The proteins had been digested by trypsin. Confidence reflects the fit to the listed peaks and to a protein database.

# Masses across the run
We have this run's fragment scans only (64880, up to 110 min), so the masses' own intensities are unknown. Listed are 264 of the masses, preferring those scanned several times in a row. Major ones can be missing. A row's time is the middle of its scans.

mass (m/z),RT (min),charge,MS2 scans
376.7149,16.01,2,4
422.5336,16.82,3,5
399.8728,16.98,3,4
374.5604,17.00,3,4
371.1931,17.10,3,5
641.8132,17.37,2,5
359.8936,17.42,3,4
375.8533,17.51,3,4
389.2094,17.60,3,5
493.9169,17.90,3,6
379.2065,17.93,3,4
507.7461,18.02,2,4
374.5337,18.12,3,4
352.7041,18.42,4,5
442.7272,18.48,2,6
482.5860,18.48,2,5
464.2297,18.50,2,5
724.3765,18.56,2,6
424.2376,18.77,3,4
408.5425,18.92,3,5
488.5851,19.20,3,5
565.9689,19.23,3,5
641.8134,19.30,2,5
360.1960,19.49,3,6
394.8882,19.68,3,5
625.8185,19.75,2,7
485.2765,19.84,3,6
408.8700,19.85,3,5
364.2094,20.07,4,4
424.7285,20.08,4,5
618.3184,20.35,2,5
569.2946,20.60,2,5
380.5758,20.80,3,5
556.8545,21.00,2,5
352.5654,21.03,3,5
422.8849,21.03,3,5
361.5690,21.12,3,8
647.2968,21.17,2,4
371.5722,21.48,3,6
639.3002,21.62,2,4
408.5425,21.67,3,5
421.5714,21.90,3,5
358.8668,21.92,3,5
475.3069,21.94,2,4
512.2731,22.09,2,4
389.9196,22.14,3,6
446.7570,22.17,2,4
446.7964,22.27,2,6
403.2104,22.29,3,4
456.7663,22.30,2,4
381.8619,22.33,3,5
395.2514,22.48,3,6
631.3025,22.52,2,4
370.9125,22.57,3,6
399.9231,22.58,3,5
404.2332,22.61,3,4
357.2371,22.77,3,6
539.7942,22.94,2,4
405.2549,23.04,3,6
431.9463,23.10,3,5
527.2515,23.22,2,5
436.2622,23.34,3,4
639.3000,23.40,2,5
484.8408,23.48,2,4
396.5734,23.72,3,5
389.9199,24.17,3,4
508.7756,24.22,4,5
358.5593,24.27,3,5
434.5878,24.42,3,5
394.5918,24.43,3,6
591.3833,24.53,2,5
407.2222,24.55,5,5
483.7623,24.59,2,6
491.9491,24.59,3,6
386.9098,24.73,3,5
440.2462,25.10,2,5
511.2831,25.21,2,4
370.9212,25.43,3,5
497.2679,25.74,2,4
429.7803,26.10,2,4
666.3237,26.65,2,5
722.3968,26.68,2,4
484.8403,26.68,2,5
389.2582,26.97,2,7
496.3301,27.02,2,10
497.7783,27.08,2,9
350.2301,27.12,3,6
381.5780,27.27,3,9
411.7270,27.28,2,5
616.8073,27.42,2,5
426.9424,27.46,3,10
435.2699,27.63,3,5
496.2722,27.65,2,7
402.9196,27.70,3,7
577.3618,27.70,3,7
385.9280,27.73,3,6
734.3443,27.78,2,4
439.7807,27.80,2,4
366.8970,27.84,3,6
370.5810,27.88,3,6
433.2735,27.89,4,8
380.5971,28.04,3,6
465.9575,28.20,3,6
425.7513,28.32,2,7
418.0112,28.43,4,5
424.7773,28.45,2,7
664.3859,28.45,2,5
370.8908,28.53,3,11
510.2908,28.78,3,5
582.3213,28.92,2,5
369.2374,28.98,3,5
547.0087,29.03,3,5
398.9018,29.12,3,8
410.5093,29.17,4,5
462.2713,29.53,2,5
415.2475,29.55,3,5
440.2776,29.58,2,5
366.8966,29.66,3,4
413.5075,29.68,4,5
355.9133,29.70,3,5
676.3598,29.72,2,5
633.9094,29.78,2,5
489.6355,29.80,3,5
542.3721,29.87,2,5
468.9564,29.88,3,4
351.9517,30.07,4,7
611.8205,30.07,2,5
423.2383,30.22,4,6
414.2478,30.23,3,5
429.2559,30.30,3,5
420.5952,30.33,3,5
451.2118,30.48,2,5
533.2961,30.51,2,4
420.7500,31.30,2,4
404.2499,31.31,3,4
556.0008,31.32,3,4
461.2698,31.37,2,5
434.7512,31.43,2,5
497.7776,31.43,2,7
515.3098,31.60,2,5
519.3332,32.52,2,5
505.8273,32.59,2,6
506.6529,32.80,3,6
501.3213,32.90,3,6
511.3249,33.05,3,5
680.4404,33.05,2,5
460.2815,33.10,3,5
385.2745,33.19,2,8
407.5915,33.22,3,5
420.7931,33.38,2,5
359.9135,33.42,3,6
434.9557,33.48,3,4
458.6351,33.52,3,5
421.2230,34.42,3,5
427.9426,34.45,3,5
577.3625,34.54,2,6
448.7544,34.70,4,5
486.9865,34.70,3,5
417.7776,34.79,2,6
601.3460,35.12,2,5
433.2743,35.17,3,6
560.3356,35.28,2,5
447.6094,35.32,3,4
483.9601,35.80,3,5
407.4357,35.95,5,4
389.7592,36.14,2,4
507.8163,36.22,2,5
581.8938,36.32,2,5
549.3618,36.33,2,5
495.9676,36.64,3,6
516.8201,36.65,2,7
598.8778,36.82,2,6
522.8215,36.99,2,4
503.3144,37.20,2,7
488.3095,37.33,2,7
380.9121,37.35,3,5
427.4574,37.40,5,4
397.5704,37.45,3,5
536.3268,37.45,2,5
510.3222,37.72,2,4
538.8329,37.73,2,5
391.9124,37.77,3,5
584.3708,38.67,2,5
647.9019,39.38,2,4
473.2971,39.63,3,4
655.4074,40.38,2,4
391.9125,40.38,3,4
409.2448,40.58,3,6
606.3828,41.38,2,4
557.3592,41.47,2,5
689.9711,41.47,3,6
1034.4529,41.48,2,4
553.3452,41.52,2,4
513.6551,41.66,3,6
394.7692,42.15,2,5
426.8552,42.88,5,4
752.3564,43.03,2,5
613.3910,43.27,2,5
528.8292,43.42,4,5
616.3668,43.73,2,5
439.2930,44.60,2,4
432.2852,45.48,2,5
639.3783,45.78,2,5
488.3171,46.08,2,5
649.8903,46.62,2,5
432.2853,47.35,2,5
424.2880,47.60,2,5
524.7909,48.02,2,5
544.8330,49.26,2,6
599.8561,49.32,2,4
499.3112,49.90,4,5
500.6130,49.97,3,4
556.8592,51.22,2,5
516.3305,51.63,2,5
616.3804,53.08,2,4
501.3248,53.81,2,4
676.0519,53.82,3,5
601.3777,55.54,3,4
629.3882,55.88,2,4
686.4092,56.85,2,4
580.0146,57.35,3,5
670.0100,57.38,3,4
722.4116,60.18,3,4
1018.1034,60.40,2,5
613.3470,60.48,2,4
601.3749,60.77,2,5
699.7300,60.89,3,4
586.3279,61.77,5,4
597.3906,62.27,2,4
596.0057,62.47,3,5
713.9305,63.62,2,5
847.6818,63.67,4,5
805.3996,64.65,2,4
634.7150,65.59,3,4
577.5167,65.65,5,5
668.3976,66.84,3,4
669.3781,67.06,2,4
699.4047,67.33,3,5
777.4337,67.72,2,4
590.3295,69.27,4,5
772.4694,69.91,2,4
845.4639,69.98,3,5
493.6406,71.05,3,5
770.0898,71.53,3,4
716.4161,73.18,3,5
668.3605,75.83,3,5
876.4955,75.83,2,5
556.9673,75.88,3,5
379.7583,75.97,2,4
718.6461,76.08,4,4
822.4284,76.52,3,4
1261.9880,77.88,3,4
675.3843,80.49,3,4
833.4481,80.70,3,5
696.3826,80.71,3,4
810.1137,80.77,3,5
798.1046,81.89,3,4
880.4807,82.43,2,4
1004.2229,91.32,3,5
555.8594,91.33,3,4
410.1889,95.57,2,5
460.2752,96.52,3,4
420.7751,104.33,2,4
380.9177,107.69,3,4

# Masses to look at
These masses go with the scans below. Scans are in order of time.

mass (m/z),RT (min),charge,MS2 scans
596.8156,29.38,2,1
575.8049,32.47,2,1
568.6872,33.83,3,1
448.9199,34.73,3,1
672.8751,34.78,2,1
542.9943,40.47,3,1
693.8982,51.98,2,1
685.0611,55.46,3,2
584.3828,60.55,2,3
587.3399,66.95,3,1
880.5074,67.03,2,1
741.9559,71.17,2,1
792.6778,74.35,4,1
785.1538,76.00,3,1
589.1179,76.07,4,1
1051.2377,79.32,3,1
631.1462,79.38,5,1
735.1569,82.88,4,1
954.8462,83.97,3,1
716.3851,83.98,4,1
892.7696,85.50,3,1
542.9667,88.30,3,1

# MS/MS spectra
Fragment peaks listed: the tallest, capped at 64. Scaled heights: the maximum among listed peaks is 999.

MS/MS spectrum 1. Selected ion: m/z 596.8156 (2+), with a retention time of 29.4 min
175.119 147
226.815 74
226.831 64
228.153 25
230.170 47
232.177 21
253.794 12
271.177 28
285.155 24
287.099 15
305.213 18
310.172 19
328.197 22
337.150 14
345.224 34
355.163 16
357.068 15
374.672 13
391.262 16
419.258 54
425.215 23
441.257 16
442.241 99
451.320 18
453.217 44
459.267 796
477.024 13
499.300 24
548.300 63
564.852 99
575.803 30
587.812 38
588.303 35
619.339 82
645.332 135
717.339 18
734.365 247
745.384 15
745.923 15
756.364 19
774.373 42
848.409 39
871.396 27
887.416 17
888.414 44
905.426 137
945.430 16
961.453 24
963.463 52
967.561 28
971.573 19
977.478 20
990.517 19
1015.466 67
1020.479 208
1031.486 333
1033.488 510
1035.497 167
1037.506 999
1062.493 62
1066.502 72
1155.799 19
Top hit: (+304.21)-NEADNGLR
Estimated confidence: almost certain, 99%
Next best: nothing close
Fragment annotation:
175.119 147 y1
226.815 74 ?
226.831 64 ?
228.153 25 ?
230.170 47 ?
232.177 21 ?
253.794 12 ?
271.177 28 y2-NH3
285.155 24 int. NGL
287.099 15 int. DNG
305.213 18 whole tag
310.172 19 ?
328.197 22 y3-NH3
337.150 14 ?
345.224 34 y3
355.163 16 ?
357.068 15 ?
374.672 13 ?
391.262 16 a1
419.258 54 b1
425.215 23 ?
441.257 16 y4-H2O
442.241 99 y4-NH3
451.320 18 ?
453.217 44 ?
459.267 796 y4
477.024 13 ?
499.300 24 ?
548.300 63 b2
564.852 99 ?
575.803 30 ?
587.812 38 prec-H2O++
588.303 35 prec-NH3++
619.339 82 b3
645.332 135 y6
717.339 18 b4-NH3
734.365 247 b4
745.384 15 ?
745.923 15 ?
756.364 19 y7-H2O
774.373 42 y7
848.409 39 b5
871.396 27 ?
887.416 17 b6-H2O
888.414 44 ?
905.426 137 b6
945.430 16 ?
961.453 24 ?
963.463 52 ?
967.561 28 ?
971.573 19 ?
977.478 20 ?
990.517 19 ?
1015.466 67 ?
1020.479 208 ?
1031.486 333 ?
1033.488 510 ?
1035.497 167 ?
1037.506 999 ?
1062.493 62 ?
1066.502 72 ?
1155.799 19 ?

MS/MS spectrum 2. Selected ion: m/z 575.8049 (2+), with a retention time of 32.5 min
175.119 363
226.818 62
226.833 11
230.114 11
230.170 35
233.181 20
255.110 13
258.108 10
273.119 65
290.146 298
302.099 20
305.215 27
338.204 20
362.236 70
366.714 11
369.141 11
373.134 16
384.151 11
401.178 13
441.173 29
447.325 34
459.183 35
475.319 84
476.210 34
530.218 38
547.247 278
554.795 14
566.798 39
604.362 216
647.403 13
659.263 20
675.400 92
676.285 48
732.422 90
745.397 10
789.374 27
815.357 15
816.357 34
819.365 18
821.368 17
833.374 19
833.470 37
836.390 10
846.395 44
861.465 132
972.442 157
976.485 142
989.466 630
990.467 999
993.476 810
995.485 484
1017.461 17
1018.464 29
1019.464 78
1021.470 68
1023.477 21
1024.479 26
Top hit: (+304.21)-GIEAGEDR
Estimated confidence: almost certain, 99%
Next best: nothing close
Fragment annotation:
175.119 363 y1
226.818 62 ?
226.833 11 ?
230.114 11 ?
230.170 35 ?
233.181 20 ?
255.110 13 ?
258.108 10 int. EAG
273.119 65 y2-NH3
290.146 298 y2
302.099 20 int. GED
305.215 27 whole tag
338.204 20 ?
362.236 70 b1
366.714 11 ?
369.141 11 ?
373.134 16 int. AGED
384.151 11 ?
401.178 13 y3-H2O
441.173 29 ?
447.325 34 a2
459.183 35 y4-NH3
475.319 84 b2
476.210 34 y4
530.218 38 y5-NH3
547.247 278 y5
554.795 14 ?
566.798 39 prec-H2O++
604.362 216 b3
647.403 13 a4
659.263 20 y6-NH3
675.400 92 b4
676.285 48 y6
732.422 90 b5
745.397 10 ?
789.374 27 y7
815.357 15 ?
816.357 34 ?
819.365 18 ?
821.368 17 ?
833.374 19 ?
833.470 37 a6
836.390 10 ?
846.395 44 ?
861.465 132 b6
972.442 157 ?
976.485 142 b7
989.466 630 ?
990.467 999 ?
993.476 810 ?
995.485 484 ?
1017.461 17 ?
1018.464 29 ?
1019.464 78 ?
1021.470 68 ?
1023.477 21 ?
1024.479 26 ?

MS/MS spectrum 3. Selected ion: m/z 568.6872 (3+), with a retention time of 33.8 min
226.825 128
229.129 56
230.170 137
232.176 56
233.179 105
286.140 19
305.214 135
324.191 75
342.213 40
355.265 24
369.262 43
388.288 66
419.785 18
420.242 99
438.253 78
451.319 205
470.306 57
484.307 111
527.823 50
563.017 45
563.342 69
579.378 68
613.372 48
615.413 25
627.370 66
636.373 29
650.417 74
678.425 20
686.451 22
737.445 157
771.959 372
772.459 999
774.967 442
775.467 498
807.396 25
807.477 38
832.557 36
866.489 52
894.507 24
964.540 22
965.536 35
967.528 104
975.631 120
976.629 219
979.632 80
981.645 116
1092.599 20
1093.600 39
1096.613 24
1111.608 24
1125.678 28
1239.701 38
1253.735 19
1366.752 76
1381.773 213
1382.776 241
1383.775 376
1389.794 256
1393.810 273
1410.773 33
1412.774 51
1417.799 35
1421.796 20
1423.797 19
Top hit: (+304.21)-K(+304.21)TESAQK(+304.21)
Estimated confidence: almost certain, 99%
Next best: nothing close
Fragment annotation:
226.825 128 ?
229.129 56 ?
230.170 137 ?
232.176 56 ?
233.179 105 ?
286.140 19 ?
305.214 135 whole tag
324.191 75 ?
342.213 40 ?
355.265 24 ?
369.262 43 b1++
388.288 66 ?
419.785 18 b2++
420.242 99 ?
438.253 78 ?
451.319 205 y1
470.306 57 ?
484.307 111 b3++
527.823 50 b4++
563.017 45 prec-NH3+++
563.342 69 b5++
579.378 68 y2
613.372 48 ?
615.413 25 ?
627.370 66 b6++
636.373 29 ?
650.417 74 y3
678.425 20 ?
686.451 22 ?
737.445 157 y4
771.959 372 ?
772.459 999 ?
774.967 442 ?
775.467 498 ?
807.396 25 ?
807.477 38 ?
832.557 36 ?
866.489 52 y5
894.507 24 ?
964.540 22 ?
965.536 35 ?
967.528 104 y6
975.631 120 ?
976.629 219 ?
979.632 80 ?
981.645 116 ?
1092.599 20 ?
1093.600 39 ?
1096.613 24 ?
1111.608 24 ?
1125.678 28 b5
1239.701 38 ?
1253.735 19 b6
1366.752 76 ?
1381.773 213 ?
1382.776 241 ?
1383.775 376 ?
1389.794 256 ?
1393.810 273 ?
1410.773 33 ?
1412.774 51 ?
1417.799 35 ?
1421.796 20 ?
1423.797 19 ?

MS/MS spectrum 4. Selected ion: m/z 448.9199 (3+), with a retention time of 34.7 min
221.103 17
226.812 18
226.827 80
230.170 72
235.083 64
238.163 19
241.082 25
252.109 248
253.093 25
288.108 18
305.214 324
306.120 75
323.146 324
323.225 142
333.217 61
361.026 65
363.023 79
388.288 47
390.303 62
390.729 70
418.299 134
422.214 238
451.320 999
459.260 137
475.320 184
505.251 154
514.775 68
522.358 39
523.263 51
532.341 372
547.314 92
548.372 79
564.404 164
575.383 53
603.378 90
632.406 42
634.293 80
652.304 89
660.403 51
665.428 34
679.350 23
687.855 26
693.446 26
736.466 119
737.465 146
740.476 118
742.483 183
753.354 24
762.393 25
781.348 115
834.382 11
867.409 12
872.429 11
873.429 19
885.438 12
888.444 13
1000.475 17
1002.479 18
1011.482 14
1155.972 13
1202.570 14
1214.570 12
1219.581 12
Top hit: NHAVTEEIK(+304.21)
Estimated confidence: almost certain, 99%
Next best: nothing close
Fragment annotation:
221.103 17 ?
226.812 18 ?
226.827 80 ?
230.170 72 ?
235.083 64 b2-NH3
238.163 19 ?
241.082 25 ?
252.109 248 b2
253.093 25 ?
288.108 18 ?
305.214 324 whole tag
306.120 75 b3-NH3
323.146 324 b3
323.225 142 ?
333.217 61 ?
361.026 65 ?
363.023 79 ?
388.288 47 ?
390.303 62 ?
390.729 70 ?
418.299 134 ?
422.214 238 b4
451.320 999 y1
459.260 137 ?
475.320 184 ?
505.251 154 b5-H2O
514.775 68 ?
522.358 39 ?
523.263 51 b5
532.341 372 ?
547.314 92 ?
548.372 79 ?
564.404 164 y2
575.383 53 ?
603.378 90 ?
632.406 42 ?
634.293 80 b6-H2O
652.304 89 b6
660.403 51 ?
665.428 34 ?
679.350 23 ?
687.855 26 ?
693.446 26 y3
736.466 119 ?
737.465 146 ?
740.476 118 ?
742.483 183 ?
753.354 24 a7
762.393 25 ?
781.348 115 b7
834.382 11 ?
867.409 12 ?
872.429 11 ?
873.429 19 ?
885.438 12 ?
888.444 13 ?
1000.475 17 ?
1002.479 18 ?
1011.482 14 ?
1155.972 13 ?
1202.570 14 ?
1214.570 12 ?
1219.581 12 ?

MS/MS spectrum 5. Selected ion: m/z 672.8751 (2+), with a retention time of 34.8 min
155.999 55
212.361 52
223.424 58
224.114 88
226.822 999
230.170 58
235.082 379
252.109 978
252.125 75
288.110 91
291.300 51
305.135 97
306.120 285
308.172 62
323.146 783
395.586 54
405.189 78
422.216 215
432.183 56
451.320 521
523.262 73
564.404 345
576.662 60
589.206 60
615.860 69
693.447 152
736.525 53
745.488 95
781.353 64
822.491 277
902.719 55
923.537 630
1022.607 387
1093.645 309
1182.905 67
The same neutral mass as scan 4, at another charge and at about the same time. Recurring here: that scan's b2, b3, b4, b5, b7, y1, y2 and y3.
Top hit: NHAVTEEIK(+304.21)
Estimated confidence: almost certain, 99%
Next best: nothing close
Fragment annotation:
155.999 55 ?
212.361 52 ?
223.424 58 ?
224.114 88 a2
226.822 999 ?
230.170 58 ?
235.082 379 b2-NH3
252.109 978 b2
252.125 75 ?
288.110 91 ?
291.300 51 ?
305.135 97 b3-H2O
306.120 285 b3-NH3
308.172 62 int. HAV
323.146 783 b3
395.586 54 ?
405.189 78 b4-NH3
422.216 215 b4
432.183 56 ?
451.320 521 y1
523.262 73 b5
564.404 345 y2
576.662 60 ?
589.206 60 ?
615.860 69 y8++
693.447 152 y3
736.525 53 ?
745.488 95 ?
781.353 64 b7
822.491 277 y4
902.719 55 ?
923.537 630 y5
1022.607 387 y6
1093.645 309 y7
1182.905 67 ?

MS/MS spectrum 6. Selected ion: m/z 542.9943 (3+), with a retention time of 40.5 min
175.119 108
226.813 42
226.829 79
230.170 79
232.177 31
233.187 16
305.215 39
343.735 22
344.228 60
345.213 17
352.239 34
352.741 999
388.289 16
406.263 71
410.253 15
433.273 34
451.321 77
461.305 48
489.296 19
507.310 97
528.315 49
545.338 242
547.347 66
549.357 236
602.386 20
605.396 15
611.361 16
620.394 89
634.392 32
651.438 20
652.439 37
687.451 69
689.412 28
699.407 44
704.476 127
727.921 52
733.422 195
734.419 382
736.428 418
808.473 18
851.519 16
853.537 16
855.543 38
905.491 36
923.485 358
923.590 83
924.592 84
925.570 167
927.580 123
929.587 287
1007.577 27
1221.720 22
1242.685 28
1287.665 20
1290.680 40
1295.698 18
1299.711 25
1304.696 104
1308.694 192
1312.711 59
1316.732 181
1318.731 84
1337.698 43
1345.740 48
Top hit: (+304.21)-TTLSTDPK(+304.21)R
Estimated confidence: almost certain, 99%
Next best: nothing close
Fragment annotation:
175.119 108 y1
226.813 42 ?
226.829 79 ?
230.170 79 ?
232.177 31 ?
233.187 16 ?
305.215 39 whole tag
343.735 22 ?
344.228 60 y3-NH3++
345.213 17 ?
352.239 34 ?
352.741 999 y3++
388.289 16 ?
406.263 71 b1
410.253 15 y4++
433.273 34 ?
451.321 77 ?
461.305 48 ?
489.296 19 b2-H2O
507.310 97 b2
528.315 49 ?
545.338 242 ?
547.347 66 ?
549.357 236 ?
602.386 20 b3-H2O
605.396 15 ?
611.361 16 y8++
620.394 89 b3
634.392 32 ?
651.438 20 ?
652.439 37 ?
687.451 69 y3-NH3
689.412 28 b4-H2O
699.407 44 ?
704.476 127 y3
727.921 52 ?
733.422 195 ?
734.419 382 ?
736.428 418 ?
808.473 18 b5
851.519 16 ?
853.537 16 ?
855.543 38 ?
905.491 36 b6-H2O
923.485 358 ?
923.590 83 ?
924.592 84 ?
925.570 167 ?
927.580 123 ?
929.587 287 ?
1007.577 27 y6
1221.720 22 y8
1242.685 28 ?
1287.665 20 ?
1290.680 40 ?
1295.698 18 ?
1299.711 25 ?
1304.696 104 ?
1308.694 192 ?
1312.711 59 ?
1316.732 181 ?
1318.731 84 ?
1337.698 43 ?
1345.740 48 ?

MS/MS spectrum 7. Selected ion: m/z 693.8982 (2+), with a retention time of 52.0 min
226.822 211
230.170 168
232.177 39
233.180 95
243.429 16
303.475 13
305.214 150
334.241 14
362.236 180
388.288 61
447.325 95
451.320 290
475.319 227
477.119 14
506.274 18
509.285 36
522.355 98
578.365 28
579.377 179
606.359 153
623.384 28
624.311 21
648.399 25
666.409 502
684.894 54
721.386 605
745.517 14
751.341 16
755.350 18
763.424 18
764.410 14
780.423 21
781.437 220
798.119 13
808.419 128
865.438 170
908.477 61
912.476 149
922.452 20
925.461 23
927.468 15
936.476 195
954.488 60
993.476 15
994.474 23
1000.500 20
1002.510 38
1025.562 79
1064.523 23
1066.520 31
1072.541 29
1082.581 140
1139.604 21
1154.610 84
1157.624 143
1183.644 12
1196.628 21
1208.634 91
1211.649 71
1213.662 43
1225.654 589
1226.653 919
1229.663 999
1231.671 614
Top hit: (+304.21)-GLMDSGAK(+304.21)
Estimated confidence: almost certain, 99%
Next best: nothing close
Fragment annotation:
226.822 211 ?
230.170 168 ?
232.177 39 ?
233.180 95 ?
243.429 16 ?
303.475 13 ?
305.214 150 whole tag
334.241 14 a1
362.236 180 b1
388.288 61 ?
447.325 95 a2
451.320 290 y1
475.319 227 b2
477.119 14 ?
506.274 18 ?
509.285 36 ?
522.355 98 y2
578.365 28 a3
579.377 179 y3
606.359 153 b3
623.384 28 ?
624.311 21 ?
648.399 25 y4-H2O
666.409 502 y4
684.894 54 prec-H2O++
721.386 605 b4
745.517 14 ?
751.341 16 ?
755.350 18 ?
763.424 18 y5-H2O
764.410 14 y5-NH3
780.423 21 a5
781.437 220 y5
798.119 13 ?
808.419 128 b5
865.438 170 b6
908.477 61 a7
912.476 149 y6
922.452 20 ?
925.461 23 ?
927.468 15 ?
936.476 195 b7
954.488 60 ?
993.476 15 ?
994.474 23 ?
1000.500 20 ?
1002.510 38 ?
1025.562 79 y7
1064.523 23 ?
1066.520 31 ?
1072.541 29 ?
1082.581 140 ?
1139.604 21 ?
1154.610 84 ?
1157.624 143 ?
1183.644 12 ?
1196.628 21 ?
1208.634 91 ?
1211.649 71 ?
1213.662 43 ?
1225.654 589 ?
1226.653 919 ?
1229.663 999 ?
1231.671 614 ?

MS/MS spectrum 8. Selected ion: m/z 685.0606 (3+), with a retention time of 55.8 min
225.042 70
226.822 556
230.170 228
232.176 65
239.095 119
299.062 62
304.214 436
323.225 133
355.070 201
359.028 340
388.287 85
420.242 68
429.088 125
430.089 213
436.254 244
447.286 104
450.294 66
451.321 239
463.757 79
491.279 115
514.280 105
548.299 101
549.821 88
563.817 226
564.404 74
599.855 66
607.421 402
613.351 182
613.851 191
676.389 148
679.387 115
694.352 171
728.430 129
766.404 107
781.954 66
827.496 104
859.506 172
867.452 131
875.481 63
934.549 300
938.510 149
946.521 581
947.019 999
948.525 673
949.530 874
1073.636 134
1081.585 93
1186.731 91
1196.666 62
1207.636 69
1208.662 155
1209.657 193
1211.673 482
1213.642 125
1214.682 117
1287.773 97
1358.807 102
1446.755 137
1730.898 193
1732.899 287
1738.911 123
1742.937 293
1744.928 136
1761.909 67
Top hit: (+304.21)-GEGFATLTIHDK(+304.21)R
Estimated confidence: almost certain, 99%
Next best: nothing close
Fragment annotation:
225.042 70 ?
226.822 556 ?
230.170 228 ?
232.176 65 ?
239.095 119 ?
299.062 62 ?
304.214 436 y2++
323.225 133 ?
355.070 201 ?
359.028 340 ?
388.287 85 ?
420.242 68 ?
429.088 125 ?
430.089 213 ?
436.254 244 ?
447.286 104 ?
450.294 66 ?
451.321 239 ?
463.757 79 ?
491.279 115 b2
514.280 105 ?
548.299 101 b3
549.821 88 ?
563.817 226 ?
564.404 74 ?
599.855 66 ?
607.421 402 y2
613.351 182 ?
613.851 191 ?
676.389 148 ?
679.387 115 prec-NH3+++
694.352 171 ?
728.430 129 ?
766.404 107 b5
781.954 66 y11++
827.496 104 ?
859.506 172 y4
867.452 131 b6
875.481 63 ?
934.549 300 ?
938.510 149 ?
946.521 581 ?
947.019 999 ?
948.525 673 ?
949.530 874 ?
1073.636 134 y6
1081.585 93 b8
1186.731 91 y7
1196.666 62 ?
1207.636 69 ?
1208.662 155 ?
1209.657 193 ?
1211.673 482 ?
1213.642 125 ?
1214.682 117 ?
1287.773 97 y8
1358.807 102 y9
1446.755 137 b11
1730.898 193 ?
1732.899 287 ?
1738.911 123 ?
1742.937 293 ?
1744.928 136 ?
1761.909 67 ?

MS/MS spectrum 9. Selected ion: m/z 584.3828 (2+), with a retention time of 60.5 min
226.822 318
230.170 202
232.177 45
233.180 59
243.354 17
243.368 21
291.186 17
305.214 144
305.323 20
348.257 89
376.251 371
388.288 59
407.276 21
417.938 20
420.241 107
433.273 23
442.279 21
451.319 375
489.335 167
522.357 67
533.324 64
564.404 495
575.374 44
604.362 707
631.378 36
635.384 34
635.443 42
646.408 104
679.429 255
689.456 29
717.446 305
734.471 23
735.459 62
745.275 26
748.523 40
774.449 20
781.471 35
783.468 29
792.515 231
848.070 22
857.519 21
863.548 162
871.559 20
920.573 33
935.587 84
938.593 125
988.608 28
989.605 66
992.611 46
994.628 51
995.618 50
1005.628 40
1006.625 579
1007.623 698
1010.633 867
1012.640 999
Top hit: unknown

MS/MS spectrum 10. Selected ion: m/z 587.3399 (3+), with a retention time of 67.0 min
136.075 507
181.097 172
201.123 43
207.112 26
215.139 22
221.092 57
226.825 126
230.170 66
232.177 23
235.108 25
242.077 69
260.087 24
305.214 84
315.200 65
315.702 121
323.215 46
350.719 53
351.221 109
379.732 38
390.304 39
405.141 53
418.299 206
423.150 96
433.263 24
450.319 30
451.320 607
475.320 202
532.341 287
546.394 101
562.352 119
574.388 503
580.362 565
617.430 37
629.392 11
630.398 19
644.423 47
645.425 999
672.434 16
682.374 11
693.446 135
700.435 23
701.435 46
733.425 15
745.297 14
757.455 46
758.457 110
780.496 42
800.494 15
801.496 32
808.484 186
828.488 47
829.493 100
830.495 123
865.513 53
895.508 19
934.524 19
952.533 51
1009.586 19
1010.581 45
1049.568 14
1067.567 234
Top hit: (+304.21)-LGVAYGSDLEK(+304.21)
Estimated confidence: almost certain, 99%
Next best: nothing close
Fragment annotation:
136.075 507 immonium Y
181.097 172 ?
201.123 43 ?
207.112 26 int. AY-CO
215.139 22 ?
221.092 57 int. YG
226.825 126 ?
230.170 66 ?
232.177 23 ?
235.108 25 int. AY
242.077 69 int. GSD-H2O
260.087 24 int. GSD
305.214 84 whole tag
315.200 65 ?
315.702 121 ?
323.215 46 ?
350.719 53 ?
351.221 109 ?
379.732 38 ?
390.304 39 a1
405.141 53 ?
418.299 206 b1
423.150 96 int. YGSD
433.263 24 ?
450.319 30 ?
451.320 607 y1
475.320 202 b2
532.341 287 ?
546.394 101 a3
562.352 119 y2-H2O
574.388 503 b3
580.362 565 y2
617.430 37 a4
629.392 11 ?
630.398 19 ?
644.423 47 ?
645.425 999 b4
672.434 16 ?
682.374 11 ?
693.446 135 y3
700.435 23 ?
701.435 46 ?
733.425 15 ?
745.297 14 ?
757.455 46 ?
758.457 110 ?
780.496 42 a5
800.494 15 ?
801.496 32 ?
808.484 186 b5
828.488 47 ?
829.493 100 ?
830.495 123 ?
865.513 53 b6
895.508 19 y5
934.524 19 b7-H2O
952.533 51 ?
1009.586 19 ?
1010.581 45 ?
1049.568 14 ?
1067.567 234 b8

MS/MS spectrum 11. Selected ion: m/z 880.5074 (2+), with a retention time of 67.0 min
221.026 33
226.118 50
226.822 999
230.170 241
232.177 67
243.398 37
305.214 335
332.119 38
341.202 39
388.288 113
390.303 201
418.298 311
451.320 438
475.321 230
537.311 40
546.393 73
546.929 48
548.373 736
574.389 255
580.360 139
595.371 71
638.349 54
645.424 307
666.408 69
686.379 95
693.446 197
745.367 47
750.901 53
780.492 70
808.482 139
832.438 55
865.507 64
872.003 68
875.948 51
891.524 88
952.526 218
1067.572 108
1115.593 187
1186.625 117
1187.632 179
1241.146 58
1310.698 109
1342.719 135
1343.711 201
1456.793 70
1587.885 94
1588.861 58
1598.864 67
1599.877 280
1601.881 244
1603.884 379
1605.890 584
Same neutral mass as scan 10, in a different charge state and at about the same time. Recurring here: scan 10's b3, b4, b5, b6, b8, y1, y2 and y3.
Top hit: (+304.21)-LGVAYGSDLEK(+304.21)
Estimated confidence: almost certain, 99%
Next best: nothing close
Fragment annotation:
221.026 33 ?
226.118 50 ?
226.822 999 ?
230.170 241 ?
232.177 67 ?
243.398 37 ?
305.214 335 whole tag
332.119 38 ?
341.202 39 ?
388.288 113 ?
390.303 201 a1
418.298 311 b1
451.320 438 y1
475.321 230 b2
537.311 40 ?
546.393 73 a3
546.929 48 ?
548.373 736 ?
574.389 255 b3
580.360 139 y2
595.371 71 ?
638.349 54 ?
645.424 307 b4
666.408 69 ?
686.379 95 ?
693.446 197 y3
745.367 47 ?
750.901 53 ?
780.492 70 a5
808.482 139 b5
832.438 55 ?
865.507 64 b6
872.003 68 prec-NH3++
875.948 51 ?
891.524 88 ?
952.526 218 ?
1067.572 108 b8
1115.593 187 y7
1186.625 117 y8
1187.632 179 ?
1241.146 58 ?
1310.698 109 ?
1342.719 135 y10
1343.711 201 y10 iso1
1456.793 70 ?
1587.885 94 ?
1588.861 58 ?
1598.864 67 ?
1599.877 280 ?
1601.881 244 ?
1603.884 379 ?
1605.890 584 ?

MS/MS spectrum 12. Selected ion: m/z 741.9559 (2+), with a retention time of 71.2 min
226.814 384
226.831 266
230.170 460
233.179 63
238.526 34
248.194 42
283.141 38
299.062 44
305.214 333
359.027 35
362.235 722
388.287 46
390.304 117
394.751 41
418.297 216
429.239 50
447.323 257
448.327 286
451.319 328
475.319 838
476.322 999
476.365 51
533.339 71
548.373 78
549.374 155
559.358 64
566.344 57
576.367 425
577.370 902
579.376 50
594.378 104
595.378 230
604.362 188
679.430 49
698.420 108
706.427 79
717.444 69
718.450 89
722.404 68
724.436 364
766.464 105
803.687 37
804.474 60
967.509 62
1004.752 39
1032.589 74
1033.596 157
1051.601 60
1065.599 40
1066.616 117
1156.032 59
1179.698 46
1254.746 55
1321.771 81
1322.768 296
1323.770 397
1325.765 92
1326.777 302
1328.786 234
Top hit: (+304.21)-LGEISLDK(+304.21)
Estimated confidence: almost certain, 99%
Next best: nothing close
Fragment annotation:
226.814 384 ?
226.831 266 ?
230.170 460 ?
233.179 63 ?
238.526 34 ?
248.194 42 ?
283.141 38 ?
299.062 44 ?
305.214 333 whole tag
359.027 35 ?
362.235 722 ?
388.287 46 ?
390.304 117 a1
394.751 41 ?
418.297 216 b1
429.239 50 ?
447.323 257 a2
448.327 286 ?
451.319 328 y1
475.319 838 b2
476.322 999 ?
476.365 51 ?
533.339 71 ?
548.373 78 ?
549.374 155 ?
559.358 64 ?
566.344 57 y2
576.367 425 a3
577.370 902 ?
579.376 50 ?
594.378 104 ?
595.378 230 ?
604.362 188 b3
679.430 49 y3
698.420 108 ?
706.427 79 ?
717.444 69 b4
718.450 89 ?
722.404 68 ?
724.436 364 ?
766.464 105 y4
803.687 37 ?
804.474 60 b5
967.509 62 ?
1004.752 39 ?
1032.589 74 b7
1033.596 157 ?
1051.601 60 ?
1065.599 40 y7
1066.616 117 ?
1156.032 59 ?
1179.698 46 ?
1254.746 55 ?
1321.771 81 ?
1322.768 296 ?
1323.770 397 ?
1325.765 92 ?
1326.777 302 ?
1328.786 234 ?

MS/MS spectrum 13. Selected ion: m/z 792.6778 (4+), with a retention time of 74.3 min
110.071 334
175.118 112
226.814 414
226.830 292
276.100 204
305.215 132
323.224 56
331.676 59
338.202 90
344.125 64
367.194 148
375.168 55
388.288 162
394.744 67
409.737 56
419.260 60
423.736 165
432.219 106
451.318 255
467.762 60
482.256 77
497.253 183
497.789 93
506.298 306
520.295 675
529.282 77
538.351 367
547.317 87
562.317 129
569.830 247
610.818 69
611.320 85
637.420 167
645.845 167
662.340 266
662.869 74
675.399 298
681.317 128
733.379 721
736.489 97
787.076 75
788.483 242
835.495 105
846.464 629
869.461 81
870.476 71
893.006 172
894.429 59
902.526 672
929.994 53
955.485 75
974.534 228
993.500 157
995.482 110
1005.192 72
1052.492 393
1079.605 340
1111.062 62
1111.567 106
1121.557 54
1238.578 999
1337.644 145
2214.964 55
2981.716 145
Top hit: (+304.21)-NAGDAIM(+15.99)QVYDGTK(+304.21)PMDVVSK(+304.21)
Estimated confidence: almost certain, 99%
Next best: nothing close
Fragment annotation:
110.071 334 ?
175.118 112 ?
226.814 414 ?
226.830 292 ?
276.100 204 ?
305.215 132 whole tag
323.224 56 ?
331.676 59 ?
338.202 90 ?
344.125 64 int. PMD
367.194 148 ?
375.168 55 int. M(+15.99)QV
388.288 162 ?
394.744 67 ?
409.737 56 ?
419.260 60 b1
423.736 165 ?
432.219 106 ?
451.318 255 y1
467.762 60 ?
482.256 77 ?
497.253 183 ?
497.789 93 ?
506.298 306 ?
520.295 675 ?
529.282 77 ?
538.351 367 y2
547.317 87 b3
562.317 129 ?
569.830 247 ?
610.818 69 ?
611.320 85 ?
637.420 167 y3
645.845 167 ?
662.340 266 b4
662.869 74 ?
675.399 298 ?
681.317 128 ?
733.379 721 b5
736.489 97 y4
787.076 75 ?
788.483 242 ?
835.495 105 y10++
846.464 629 b6
869.461 81 ?
870.476 71 ?
893.006 172 y11++
894.429 59 ?
902.526 672 ?
929.994 53 ?
955.485 75 ?
974.534 228 y12++
993.500 157 b7
995.482 110 ?
1005.192 72 ?
1052.492 393 ?
1079.605 340 y7
1111.062 62 ?
1111.567 106 ?
1121.557 54 b8
1238.578 999 ?
1337.644 145 ?
2214.964 55 ?
2981.716 145 ?
Probable second peptide in the scan: (+304.21)-EQLLNHVWGTNVYVEDR (3+), giving 175.12 = y1, 562.32 = b2, 675.40 = b3, 681.32 = y5, 788.48 = b4, 894.43 = y7, 902.53 = b5, 995.48 = y8, 1052.49 = y9, 1238.58 = y10, 1337.64 = y11

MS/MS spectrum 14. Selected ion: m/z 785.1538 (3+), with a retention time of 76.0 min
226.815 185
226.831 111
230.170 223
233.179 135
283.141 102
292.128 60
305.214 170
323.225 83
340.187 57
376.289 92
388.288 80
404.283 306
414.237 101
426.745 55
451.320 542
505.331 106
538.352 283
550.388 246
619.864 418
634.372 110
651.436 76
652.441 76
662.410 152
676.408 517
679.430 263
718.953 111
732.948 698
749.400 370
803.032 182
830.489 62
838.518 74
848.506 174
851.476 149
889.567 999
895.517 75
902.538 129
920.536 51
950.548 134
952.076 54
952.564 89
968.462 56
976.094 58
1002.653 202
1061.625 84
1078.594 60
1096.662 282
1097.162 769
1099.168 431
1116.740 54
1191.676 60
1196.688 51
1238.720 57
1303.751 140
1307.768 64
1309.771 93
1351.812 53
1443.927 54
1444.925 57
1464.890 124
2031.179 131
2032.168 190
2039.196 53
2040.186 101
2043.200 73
Top hit: (+304.21)-VTEDGK(+304.21)ILPLEVK(+304.21)
Estimated confidence: almost certain, 99%
Next best: nothing close
Fragment annotation:
226.815 185 ?
226.831 111 ?
230.170 223 ?
233.179 135 ?
283.141 102 ?
292.128 60 ?
305.214 170 whole tag
323.225 83 ?
340.187 57 int. PLE
376.289 92 a1
388.288 80 ?
404.283 306 b1
414.237 101 ?
426.745 55 ?
451.320 542 y1
505.331 106 b2
538.352 283 ?
550.388 246 y2
619.864 418 b6++
634.372 110 b3
651.436 76 ?
652.441 76 ?
662.410 152 y3-NH3
676.408 517 b7++
679.430 263 y3
718.953 111 ?
732.948 698 b8++
749.400 370 b4
803.032 182 y9++
830.489 62 ?
838.518 74 ?
848.506 174 ?
851.476 149 ?
889.567 999 y5
895.517 75 ?
902.538 129 b11++
920.536 51 ?
950.548 134 ?
952.076 54 b12++
952.564 89 ?
968.462 56 ?
976.094 58 ?
1002.653 202 y6
1061.625 84 ?
1078.594 60 ?
1096.662 282 ?
1097.162 769 ?
1099.168 431 ?
1116.740 54 ?
1191.676 60 ?
1196.688 51 ?
1238.720 57 b6
1303.751 140 ?
1307.768 64 ?
1309.771 93 ?
1351.812 53 b7
1443.927 54 ?
1444.925 57 ?
1464.890 124 b8
2031.179 131 ?
2032.168 190 ?
2039.196 53 ?
2040.186 101 ?
2043.200 73 ?

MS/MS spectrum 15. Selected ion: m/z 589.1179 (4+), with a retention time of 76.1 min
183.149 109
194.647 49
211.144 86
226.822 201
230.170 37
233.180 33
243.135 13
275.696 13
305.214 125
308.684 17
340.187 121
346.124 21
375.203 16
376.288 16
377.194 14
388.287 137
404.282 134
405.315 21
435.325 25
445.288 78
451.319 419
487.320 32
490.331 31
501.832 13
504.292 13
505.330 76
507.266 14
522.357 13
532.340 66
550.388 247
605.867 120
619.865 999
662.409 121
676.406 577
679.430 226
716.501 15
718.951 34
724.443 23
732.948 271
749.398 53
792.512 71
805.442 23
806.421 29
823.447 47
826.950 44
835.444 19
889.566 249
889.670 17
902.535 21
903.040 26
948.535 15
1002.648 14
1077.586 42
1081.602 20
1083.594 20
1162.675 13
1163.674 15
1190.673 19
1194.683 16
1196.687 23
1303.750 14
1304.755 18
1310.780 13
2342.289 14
Same neutral mass as scan 14, at another charge and at about the same time. Recurring here: scan 14's b7++, b8++, b11++, y1, y2, y3, y5 and y6.
Top hit: (+304.21)-VTEDGK(+304.21)ILPLEVK(+304.21)
Estimated confidence: almost certain, 99%
Next best: nothing close
Fragment annotation:
183.149 109 int. LP-CO
194.647 49 ?
211.144 86 int. LP
226.822 201 ?
230.170 37 ?
233.180 33 ?
243.135 13 int. LE
275.696 13 y2++
305.214 125 whole tag
308.684 17 ?
340.187 121 int. PLE
346.124 21 int. TED
375.203 16 ?
376.288 16 a1
377.194 14 ?
388.287 137 ?
404.282 134 b1
405.315 21 ?
435.325 25 ?
445.288 78 y5++
451.319 419 y1
487.320 32 b2-H2O
490.331 31 int. GK(+304.21)
501.832 13 y6++
504.292 13 ?
505.330 76 b2
507.266 14 ?
522.357 13 ?
532.340 66 ?
550.388 247 y2
605.867 120 ?
619.865 999 b6++
662.409 121 y3-NH3
676.406 577 b7++
679.430 226 y3
716.501 15 int. GK(+304.21)IL
718.951 34 ?
724.443 23 ?
732.948 271 b8++
749.398 53 b4
792.512 71 y4
805.442 23 ?
806.421 29 b5
823.447 47 ?
826.950 44 ?
835.444 19 ?
889.566 249 y5
889.670 17 ?
902.535 21 b11++
903.040 26 b11++ iso1
948.535 15 ?
1002.648 14 y6
1077.586 42 ?
1081.602 20 ?
1083.594 20 ?
1162.675 13 ?
1163.674 15 ?
1190.673 19 ?
1194.683 16 ?
1196.687 23 ?
1303.750 14 ?
1304.755 18 ?
1310.780 13 ?
2342.289 14 ?

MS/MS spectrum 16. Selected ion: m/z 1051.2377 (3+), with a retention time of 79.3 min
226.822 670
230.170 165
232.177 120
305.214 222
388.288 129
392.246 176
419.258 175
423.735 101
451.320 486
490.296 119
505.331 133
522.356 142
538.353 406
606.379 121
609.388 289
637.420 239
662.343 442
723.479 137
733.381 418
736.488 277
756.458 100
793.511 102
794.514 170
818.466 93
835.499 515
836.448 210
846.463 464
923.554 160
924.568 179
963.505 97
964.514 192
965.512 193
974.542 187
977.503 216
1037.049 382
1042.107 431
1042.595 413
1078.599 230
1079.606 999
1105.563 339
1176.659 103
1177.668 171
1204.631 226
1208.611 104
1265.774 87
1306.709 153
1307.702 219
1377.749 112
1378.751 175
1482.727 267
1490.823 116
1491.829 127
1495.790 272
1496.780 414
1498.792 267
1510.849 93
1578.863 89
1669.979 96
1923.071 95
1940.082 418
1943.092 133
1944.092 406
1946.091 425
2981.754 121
Against scan 13, this peptide measures about 15.99 Da lighter. Recurring here: scan 13's b6, y1, y2, y3, y4, y7, y10++ and y12++. Shifted by that mass: that scan's b7 to 977.50, b8 to 1105.56.
Top hit: (+304.21)-NAGDAIMQVYDGTK(+304.21)PMDVVSK(+304.21)
Estimated confidence: almost certain, 99%
Next best: nothing close
Fragment annotation:
226.822 670 ?
230.170 165 ?
232.177 120 ?
305.214 222 whole tag
388.288 129 ?
392.246 176 ?
419.258 175 b1
423.735 101 ?
451.320 486 y1
490.296 119 b2
505.331 133 ?
522.356 142 ?
538.353 406 y2
606.379 121 ?
609.388 289 ?
637.420 239 y3
662.343 442 b4
723.479 137 ?
733.381 418 b5
736.488 277 y4
756.458 100 y8++
793.511 102 ?
794.514 170 ?
818.466 93 a6
835.499 515 y10++
836.448 210 ?
846.463 464 b6
923.554 160 ?
924.568 179 ?
963.505 97 ?
964.514 192 ?
965.512 193 ?
974.542 187 y12++
977.503 216 b7
1037.049 382 b14++
1042.107 431 ?
1042.595 413 ?
1078.599 230 ?
1079.606 999 y7
1105.563 339 b8
1176.659 103 ?
1177.668 171 ?
1204.631 226 b9
1208.611 104 b17++
1265.774 87 ?
1306.709 153 ?
1307.702 219 ?
1377.749 112 ?
1378.751 175 ?
1482.727 267 b11
1490.823 116 ?
1491.829 127 ?
1495.790 272 ?
1496.780 414 ?
1498.792 267 ?
1510.849 93 ?
1578.863 89 ?
1669.979 96 y10
1923.071 95 ?
1940.082 418 ?
1943.092 133 ?
1944.092 406 ?
1946.091 425 ?
2981.754 121 ?

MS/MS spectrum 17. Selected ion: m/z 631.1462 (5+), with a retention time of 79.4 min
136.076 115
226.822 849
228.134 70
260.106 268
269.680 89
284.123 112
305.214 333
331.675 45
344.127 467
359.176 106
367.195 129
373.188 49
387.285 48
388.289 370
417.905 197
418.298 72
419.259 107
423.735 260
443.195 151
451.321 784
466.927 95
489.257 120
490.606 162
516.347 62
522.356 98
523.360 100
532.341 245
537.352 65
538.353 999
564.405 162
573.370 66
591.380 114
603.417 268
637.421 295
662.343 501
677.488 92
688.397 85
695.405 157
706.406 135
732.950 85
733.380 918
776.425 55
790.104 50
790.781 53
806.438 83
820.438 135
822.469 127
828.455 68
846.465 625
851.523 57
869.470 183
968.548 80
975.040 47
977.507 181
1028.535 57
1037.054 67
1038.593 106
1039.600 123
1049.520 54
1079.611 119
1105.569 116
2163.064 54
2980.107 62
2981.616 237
Same neutral mass as scan 16, in a different charge state and at about the same time. The peaks in common include that scan's b6, b7, b8, b14++, y1, y2, y3 and y7.
Top hit: (+304.21)-NAGDAIMQVYDGTK(+304.21)PMDVVSK(+304.21)
Estimated confidence: almost certain, 99%
Next best: nothing close
Fragment annotation:
136.076 115 immonium Y
226.822 849 ?
228.134 70 int. QV
260.106 268 int. MQ
269.680 89 y2++
284.123 112 ?
305.214 333 whole tag
331.675 45 ?
344.127 467 int. PMD
359.176 106 int. MQV
367.195 129 ?
373.188 49 int. IMQ
387.285 48 ?
388.289 370 ?
417.905 197 ?
418.298 72 ?
419.259 107 b1
423.735 260 ?
443.195 151 int. PMDV
451.321 784 y1
466.927 95 ?
489.257 120 ?
490.606 162 ?
516.347 62 ?
522.356 98 ?
523.360 100 ?
532.341 245 ?
537.352 65 ?
538.353 999 y2
564.405 162 ?
573.370 66 int. GTK(+304.21)-H2O
591.380 114 int. GTK(+304.21)
603.417 268 ?
637.421 295 y3
662.343 501 b4
677.488 92 ?
688.397 85 ?
695.405 157 ?
706.406 135 int. DGTK(+304.21)
732.950 85 ?
733.380 918 b5
776.425 55 ?
790.104 50 ?
790.781 53 ?
806.438 83 ?
820.438 135 ?
822.469 127 ?
828.455 68 b6-H2O
846.465 625 b6
851.523 57 y5
869.470 183 ?
968.548 80 ?
975.040 47 ?
977.507 181 b7
1028.535 57 b14-NH3++
1037.054 67 b14++
1038.593 106 ?
1039.600 123 ?
1049.520 54 ?
1079.611 119 y7
1105.569 116 b8
2163.064 54 ?
2980.107 62 ?
2981.616 237 ?

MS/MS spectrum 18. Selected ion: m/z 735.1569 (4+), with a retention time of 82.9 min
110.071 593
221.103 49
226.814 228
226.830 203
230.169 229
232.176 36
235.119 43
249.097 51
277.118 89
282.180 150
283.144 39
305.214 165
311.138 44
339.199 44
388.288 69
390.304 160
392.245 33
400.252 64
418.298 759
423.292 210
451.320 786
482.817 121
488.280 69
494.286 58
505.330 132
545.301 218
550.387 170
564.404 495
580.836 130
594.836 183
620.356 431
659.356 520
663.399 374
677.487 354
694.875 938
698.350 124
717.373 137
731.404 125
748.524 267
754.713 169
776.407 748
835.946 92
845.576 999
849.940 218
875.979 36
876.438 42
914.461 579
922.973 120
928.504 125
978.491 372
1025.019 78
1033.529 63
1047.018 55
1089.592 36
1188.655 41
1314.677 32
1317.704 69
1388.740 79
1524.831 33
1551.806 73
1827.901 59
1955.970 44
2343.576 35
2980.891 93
Top hit: (+304.21)-TRDAINNVEAYFEQHPALLK(+304.21)
Estimated confidence: almost certain, 99%
Next best: nothing close
Fragment annotation:
110.071 593 immonium H
221.103 49 ?
226.814 228 ?
226.830 203 ?
230.169 229 ?
232.176 36 ?
235.119 43 int. HP
249.097 51 ?
277.118 89 int. FE
282.180 150 int. PAL
283.144 39 int. YF-CO
305.214 165 whole tag
311.138 44 int. YF
339.199 44 b3++
388.288 69 ?
390.304 160 ?
392.245 33 ?
400.252 64 ?
418.298 759 ?
423.292 210 y5++
451.320 786 y1
482.817 121 ?
488.280 69 b6++
494.286 58 ?
505.330 132 ?
545.301 218 b7++
550.387 170 ?
564.404 495 y2
580.836 130 ?
594.836 183 b8++
620.356 431 ?
659.356 520 b9++
663.399 374 ?
677.487 354 y3
694.875 938 b10++
698.350 124 b15+++
717.373 137 ?
731.404 125 b4-NH3
748.524 267 y4
754.713 169 ?
776.407 748 b11++
835.946 92 ?
845.576 999 y5
849.940 218 b12++
875.979 36 ?
876.438 42 ?
914.461 579 b13++
922.973 120 ?
928.504 125 ?
978.491 372 b14++
1025.019 78 ?
1033.529 63 ?
1047.018 55 b15++
1089.592 36 b7
1188.655 41 b8
1314.677 32 ?
1317.704 69 b9
1388.740 79 b10
1524.831 33 ?
1551.806 73 b11
1827.901 59 b13
1955.970 44 b14
2343.576 35 ?
2980.891 93 ?

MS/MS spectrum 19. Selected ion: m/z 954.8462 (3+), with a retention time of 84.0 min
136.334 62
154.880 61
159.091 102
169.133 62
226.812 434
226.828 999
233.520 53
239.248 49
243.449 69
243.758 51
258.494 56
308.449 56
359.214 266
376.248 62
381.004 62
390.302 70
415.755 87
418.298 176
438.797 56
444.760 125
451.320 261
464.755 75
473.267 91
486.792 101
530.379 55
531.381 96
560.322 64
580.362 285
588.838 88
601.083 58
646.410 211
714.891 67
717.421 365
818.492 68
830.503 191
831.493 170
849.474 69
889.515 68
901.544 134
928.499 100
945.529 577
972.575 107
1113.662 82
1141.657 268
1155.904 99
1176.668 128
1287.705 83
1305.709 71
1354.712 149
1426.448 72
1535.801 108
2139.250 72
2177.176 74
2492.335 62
Top hit: (+304.21)-LIDANGGPVWTEEGFAALHEK(+304.21)
Estimated confidence: almost certain, 99%
Next best: nothing close
Fragment annotation:
136.334 62 ?
154.880 61 ?
159.091 102 immonium W
169.133 62 ?
226.812 434 ?
226.828 999 ?
233.520 53 ?
239.248 49 ?
243.449 69 ?
243.758 51 ?
258.494 56 ?
308.449 56 ?
359.214 266 y3++
376.248 62 ?
381.004 62 ?
390.302 70 a1
415.755 87 y4++
418.298 176 b1
438.797 56 ?
444.760 125 ?
451.320 261 y1
464.755 75 ?
473.267 91 ?
486.792 101 y6++
530.379 55 ?
531.381 96 b2
560.322 64 y7++
580.362 285 y2
588.838 88 y8++
601.083 58 ?
646.410 211 b3
714.891 67 ?
717.421 365 y3
818.492 68 ?
830.503 191 y4
831.493 170 b5
849.474 69 ?
889.515 68 ?
901.544 134 y5
928.499 100 b7-NH3
945.529 577 b7
972.575 107 y6
1113.662 82 a9
1141.657 268 b9
1155.904 99 ?
1176.668 128 y8
1287.705 83 y9-H2O
1305.709 71 y9
1354.712 149 ?
1426.448 72 ?
1535.801 108 y11
2139.250 72 ?
2177.176 74 ?
2492.335 62 ?

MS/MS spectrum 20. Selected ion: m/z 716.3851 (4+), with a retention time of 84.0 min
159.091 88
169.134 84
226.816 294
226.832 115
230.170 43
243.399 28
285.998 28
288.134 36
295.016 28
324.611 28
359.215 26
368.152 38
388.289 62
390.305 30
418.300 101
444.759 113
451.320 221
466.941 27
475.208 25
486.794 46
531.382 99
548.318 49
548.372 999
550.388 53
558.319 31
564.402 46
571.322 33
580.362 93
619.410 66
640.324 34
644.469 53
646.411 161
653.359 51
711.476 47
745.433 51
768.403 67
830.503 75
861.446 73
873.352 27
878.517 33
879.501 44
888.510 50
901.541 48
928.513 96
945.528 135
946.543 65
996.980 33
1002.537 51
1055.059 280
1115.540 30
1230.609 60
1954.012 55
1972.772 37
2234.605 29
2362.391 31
Same neutral mass as scan 19, at another charge and at about the same time. The peaks in common include scan 19's b3, b7, y1, y2, y3++, y4, y5 and y6++.
Top hit: (+304.21)-LIDANGGPVWTEEGFAALHEK(+304.21)
Estimated confidence: almost certain, 99%
Next best: nothing close
Fragment annotation:
159.091 88 immonium W
169.134 84 ?
226.816 294 ?
226.832 115 ?
230.170 43 ?
243.399 28 ?
285.998 28 ?
288.134 36 ?
295.016 28 ?
324.611 28 ?
359.215 26 y3++
368.152 38 ?
388.289 62 ?
390.305 30 a1
418.300 101 b1
444.759 113 ?
451.320 221 y1
466.941 27 ?
475.208 25 ?
486.794 46 y6++
531.382 99 b2
548.318 49 ?
548.372 999 ?
550.388 53 ?
558.319 31 ?
564.402 46 ?
571.322 33 ?
580.362 93 y2
619.410 66 ?
640.324 34 ?
644.469 53 ?
646.411 161 b3
653.359 51 y9++
711.476 47 ?
745.433 51 ?
768.403 67 y11++
830.503 75 y4
861.446 73 y12++
873.352 27 ?
878.517 33 ?
879.501 44 ?
888.510 50 b6
901.541 48 y5
928.513 96 b7-NH3
945.528 135 b7
946.543 65 ?
996.980 33 ?
1002.537 51 ?
1055.059 280 ?
1115.540 30 ?
1230.609 60 ?
1954.012 55 ?
1972.772 37 ?
2234.605 29 ?
2362.391 31 ?

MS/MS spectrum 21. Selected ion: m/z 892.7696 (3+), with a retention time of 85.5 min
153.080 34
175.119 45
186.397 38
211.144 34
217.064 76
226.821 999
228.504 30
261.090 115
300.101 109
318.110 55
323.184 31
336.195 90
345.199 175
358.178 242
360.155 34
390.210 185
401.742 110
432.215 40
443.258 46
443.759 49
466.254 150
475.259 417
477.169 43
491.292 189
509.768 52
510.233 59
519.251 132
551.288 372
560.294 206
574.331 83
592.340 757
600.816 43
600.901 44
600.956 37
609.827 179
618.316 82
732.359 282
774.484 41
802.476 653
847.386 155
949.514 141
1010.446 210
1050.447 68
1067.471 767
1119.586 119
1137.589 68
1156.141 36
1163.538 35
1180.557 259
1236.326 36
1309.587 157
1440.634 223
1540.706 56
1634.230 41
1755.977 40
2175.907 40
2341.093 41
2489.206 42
Top hit: (+304.21)-WTPIM(+15.99)STVMEIGYDNVESQR
Estimated confidence: almost certain, 99%
Next best: nothing close
Fragment annotation:
153.080 34 ?
175.119 45 y1
186.397 38 ?
211.144 34 int. PI
217.064 76 ?
226.821 999 ?
228.504 30 ?
261.090 115 int. ME
300.101 109 ?
318.110 55 ?
323.184 31 ?
336.195 90 ?
345.199 175 ?
358.178 242 int. PIM(+15.99)
360.155 34 int. VME
390.210 185 y3
401.742 110 ?
432.215 40 ?
443.258 46 ?
443.759 49 ?
466.254 150 ?
475.259 417 ?
477.169 43 ?
491.292 189 b1
509.768 52 ?
510.233 59 ?
519.251 132 y4
551.288 372 ?
560.294 206 ?
574.331 83 b2-H2O
592.340 757 b2
600.816 43 ?
600.901 44 ?
600.956 37 ?
609.827 179 ?
618.316 82 y5
732.359 282 y6
774.484 41 a4
802.476 653 b4
847.386 155 y7
949.514 141 b5
1010.446 210 y8
1050.447 68 y9-NH3
1067.471 767 y9
1119.586 119 b7-H2O
1137.589 68 b7
1156.141 36 ?
1163.538 35 y10-NH3
1180.557 259 y10
1236.326 36 ?
1309.587 157 y11
1440.634 223 y12
1540.706 56 ?
1634.230 41 ?
1755.977 40 ?
2175.907 40 ?
2341.093 41 ?
2489.206 42 ?

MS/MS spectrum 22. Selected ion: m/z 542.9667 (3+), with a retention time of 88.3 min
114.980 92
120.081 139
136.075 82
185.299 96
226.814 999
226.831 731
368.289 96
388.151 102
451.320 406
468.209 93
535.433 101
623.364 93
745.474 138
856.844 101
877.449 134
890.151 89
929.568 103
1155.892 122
Top hit: unknown

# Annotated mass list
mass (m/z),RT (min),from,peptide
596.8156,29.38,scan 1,(+304.21)-NEADNGLR
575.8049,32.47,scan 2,(+304.21)-GIEAGEDR
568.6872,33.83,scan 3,(+304.21)-K(+304.21)TESAQK(+304.21)
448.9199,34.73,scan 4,NHAVTEEIK(+304.21)
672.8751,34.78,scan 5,NHAVTEEIK(+304.21)
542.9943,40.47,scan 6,(+304.21)-TTLSTDPK(+304.21)R
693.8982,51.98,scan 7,(+304.21)-GLMDSGAK(+304.21)
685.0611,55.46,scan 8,(+304.21)-GEGFATLTIHDK(+304.21)R
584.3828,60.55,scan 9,unknown
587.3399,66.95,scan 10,(+304.21)-LGVAYGSDLEK(+304.21)
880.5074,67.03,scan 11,(+304.21)-LGVAYGSDLEK(+304.21)
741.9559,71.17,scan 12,(+304.21)-LGEISLDK(+304.21)
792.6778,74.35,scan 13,(+304.21)-NAGDAIM(+15.99)QVYDGTK(+304.21)PMDVVSK(+304.21)
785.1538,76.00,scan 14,(+304.21)-VTEDGK(+304.21)ILPLEVK(+304.21)
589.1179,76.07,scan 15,(+304.21)-VTEDGK(+304.21)ILPLEVK(+304.21)
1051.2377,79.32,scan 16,(+304.21)-NAGDAIMQVYDGTK(+304.21)PMDVVSK(+304.21)
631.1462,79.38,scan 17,(+304.21)-NAGDAIMQVYDGTK(+304.21)PMDVVSK(+304.21)
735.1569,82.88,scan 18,(+304.21)-TRDAINNVEAYFEQHPALLK(+304.21)
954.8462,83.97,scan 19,(+304.21)-LIDANGGPVWTEEGFAALHEK(+304.21)
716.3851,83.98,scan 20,(+304.21)-LIDANGGPVWTEEGFAALHEK(+304.21)
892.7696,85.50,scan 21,(+304.21)-WTPIM(+15.99)STVMEIGYDNVESQR
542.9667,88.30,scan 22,unknown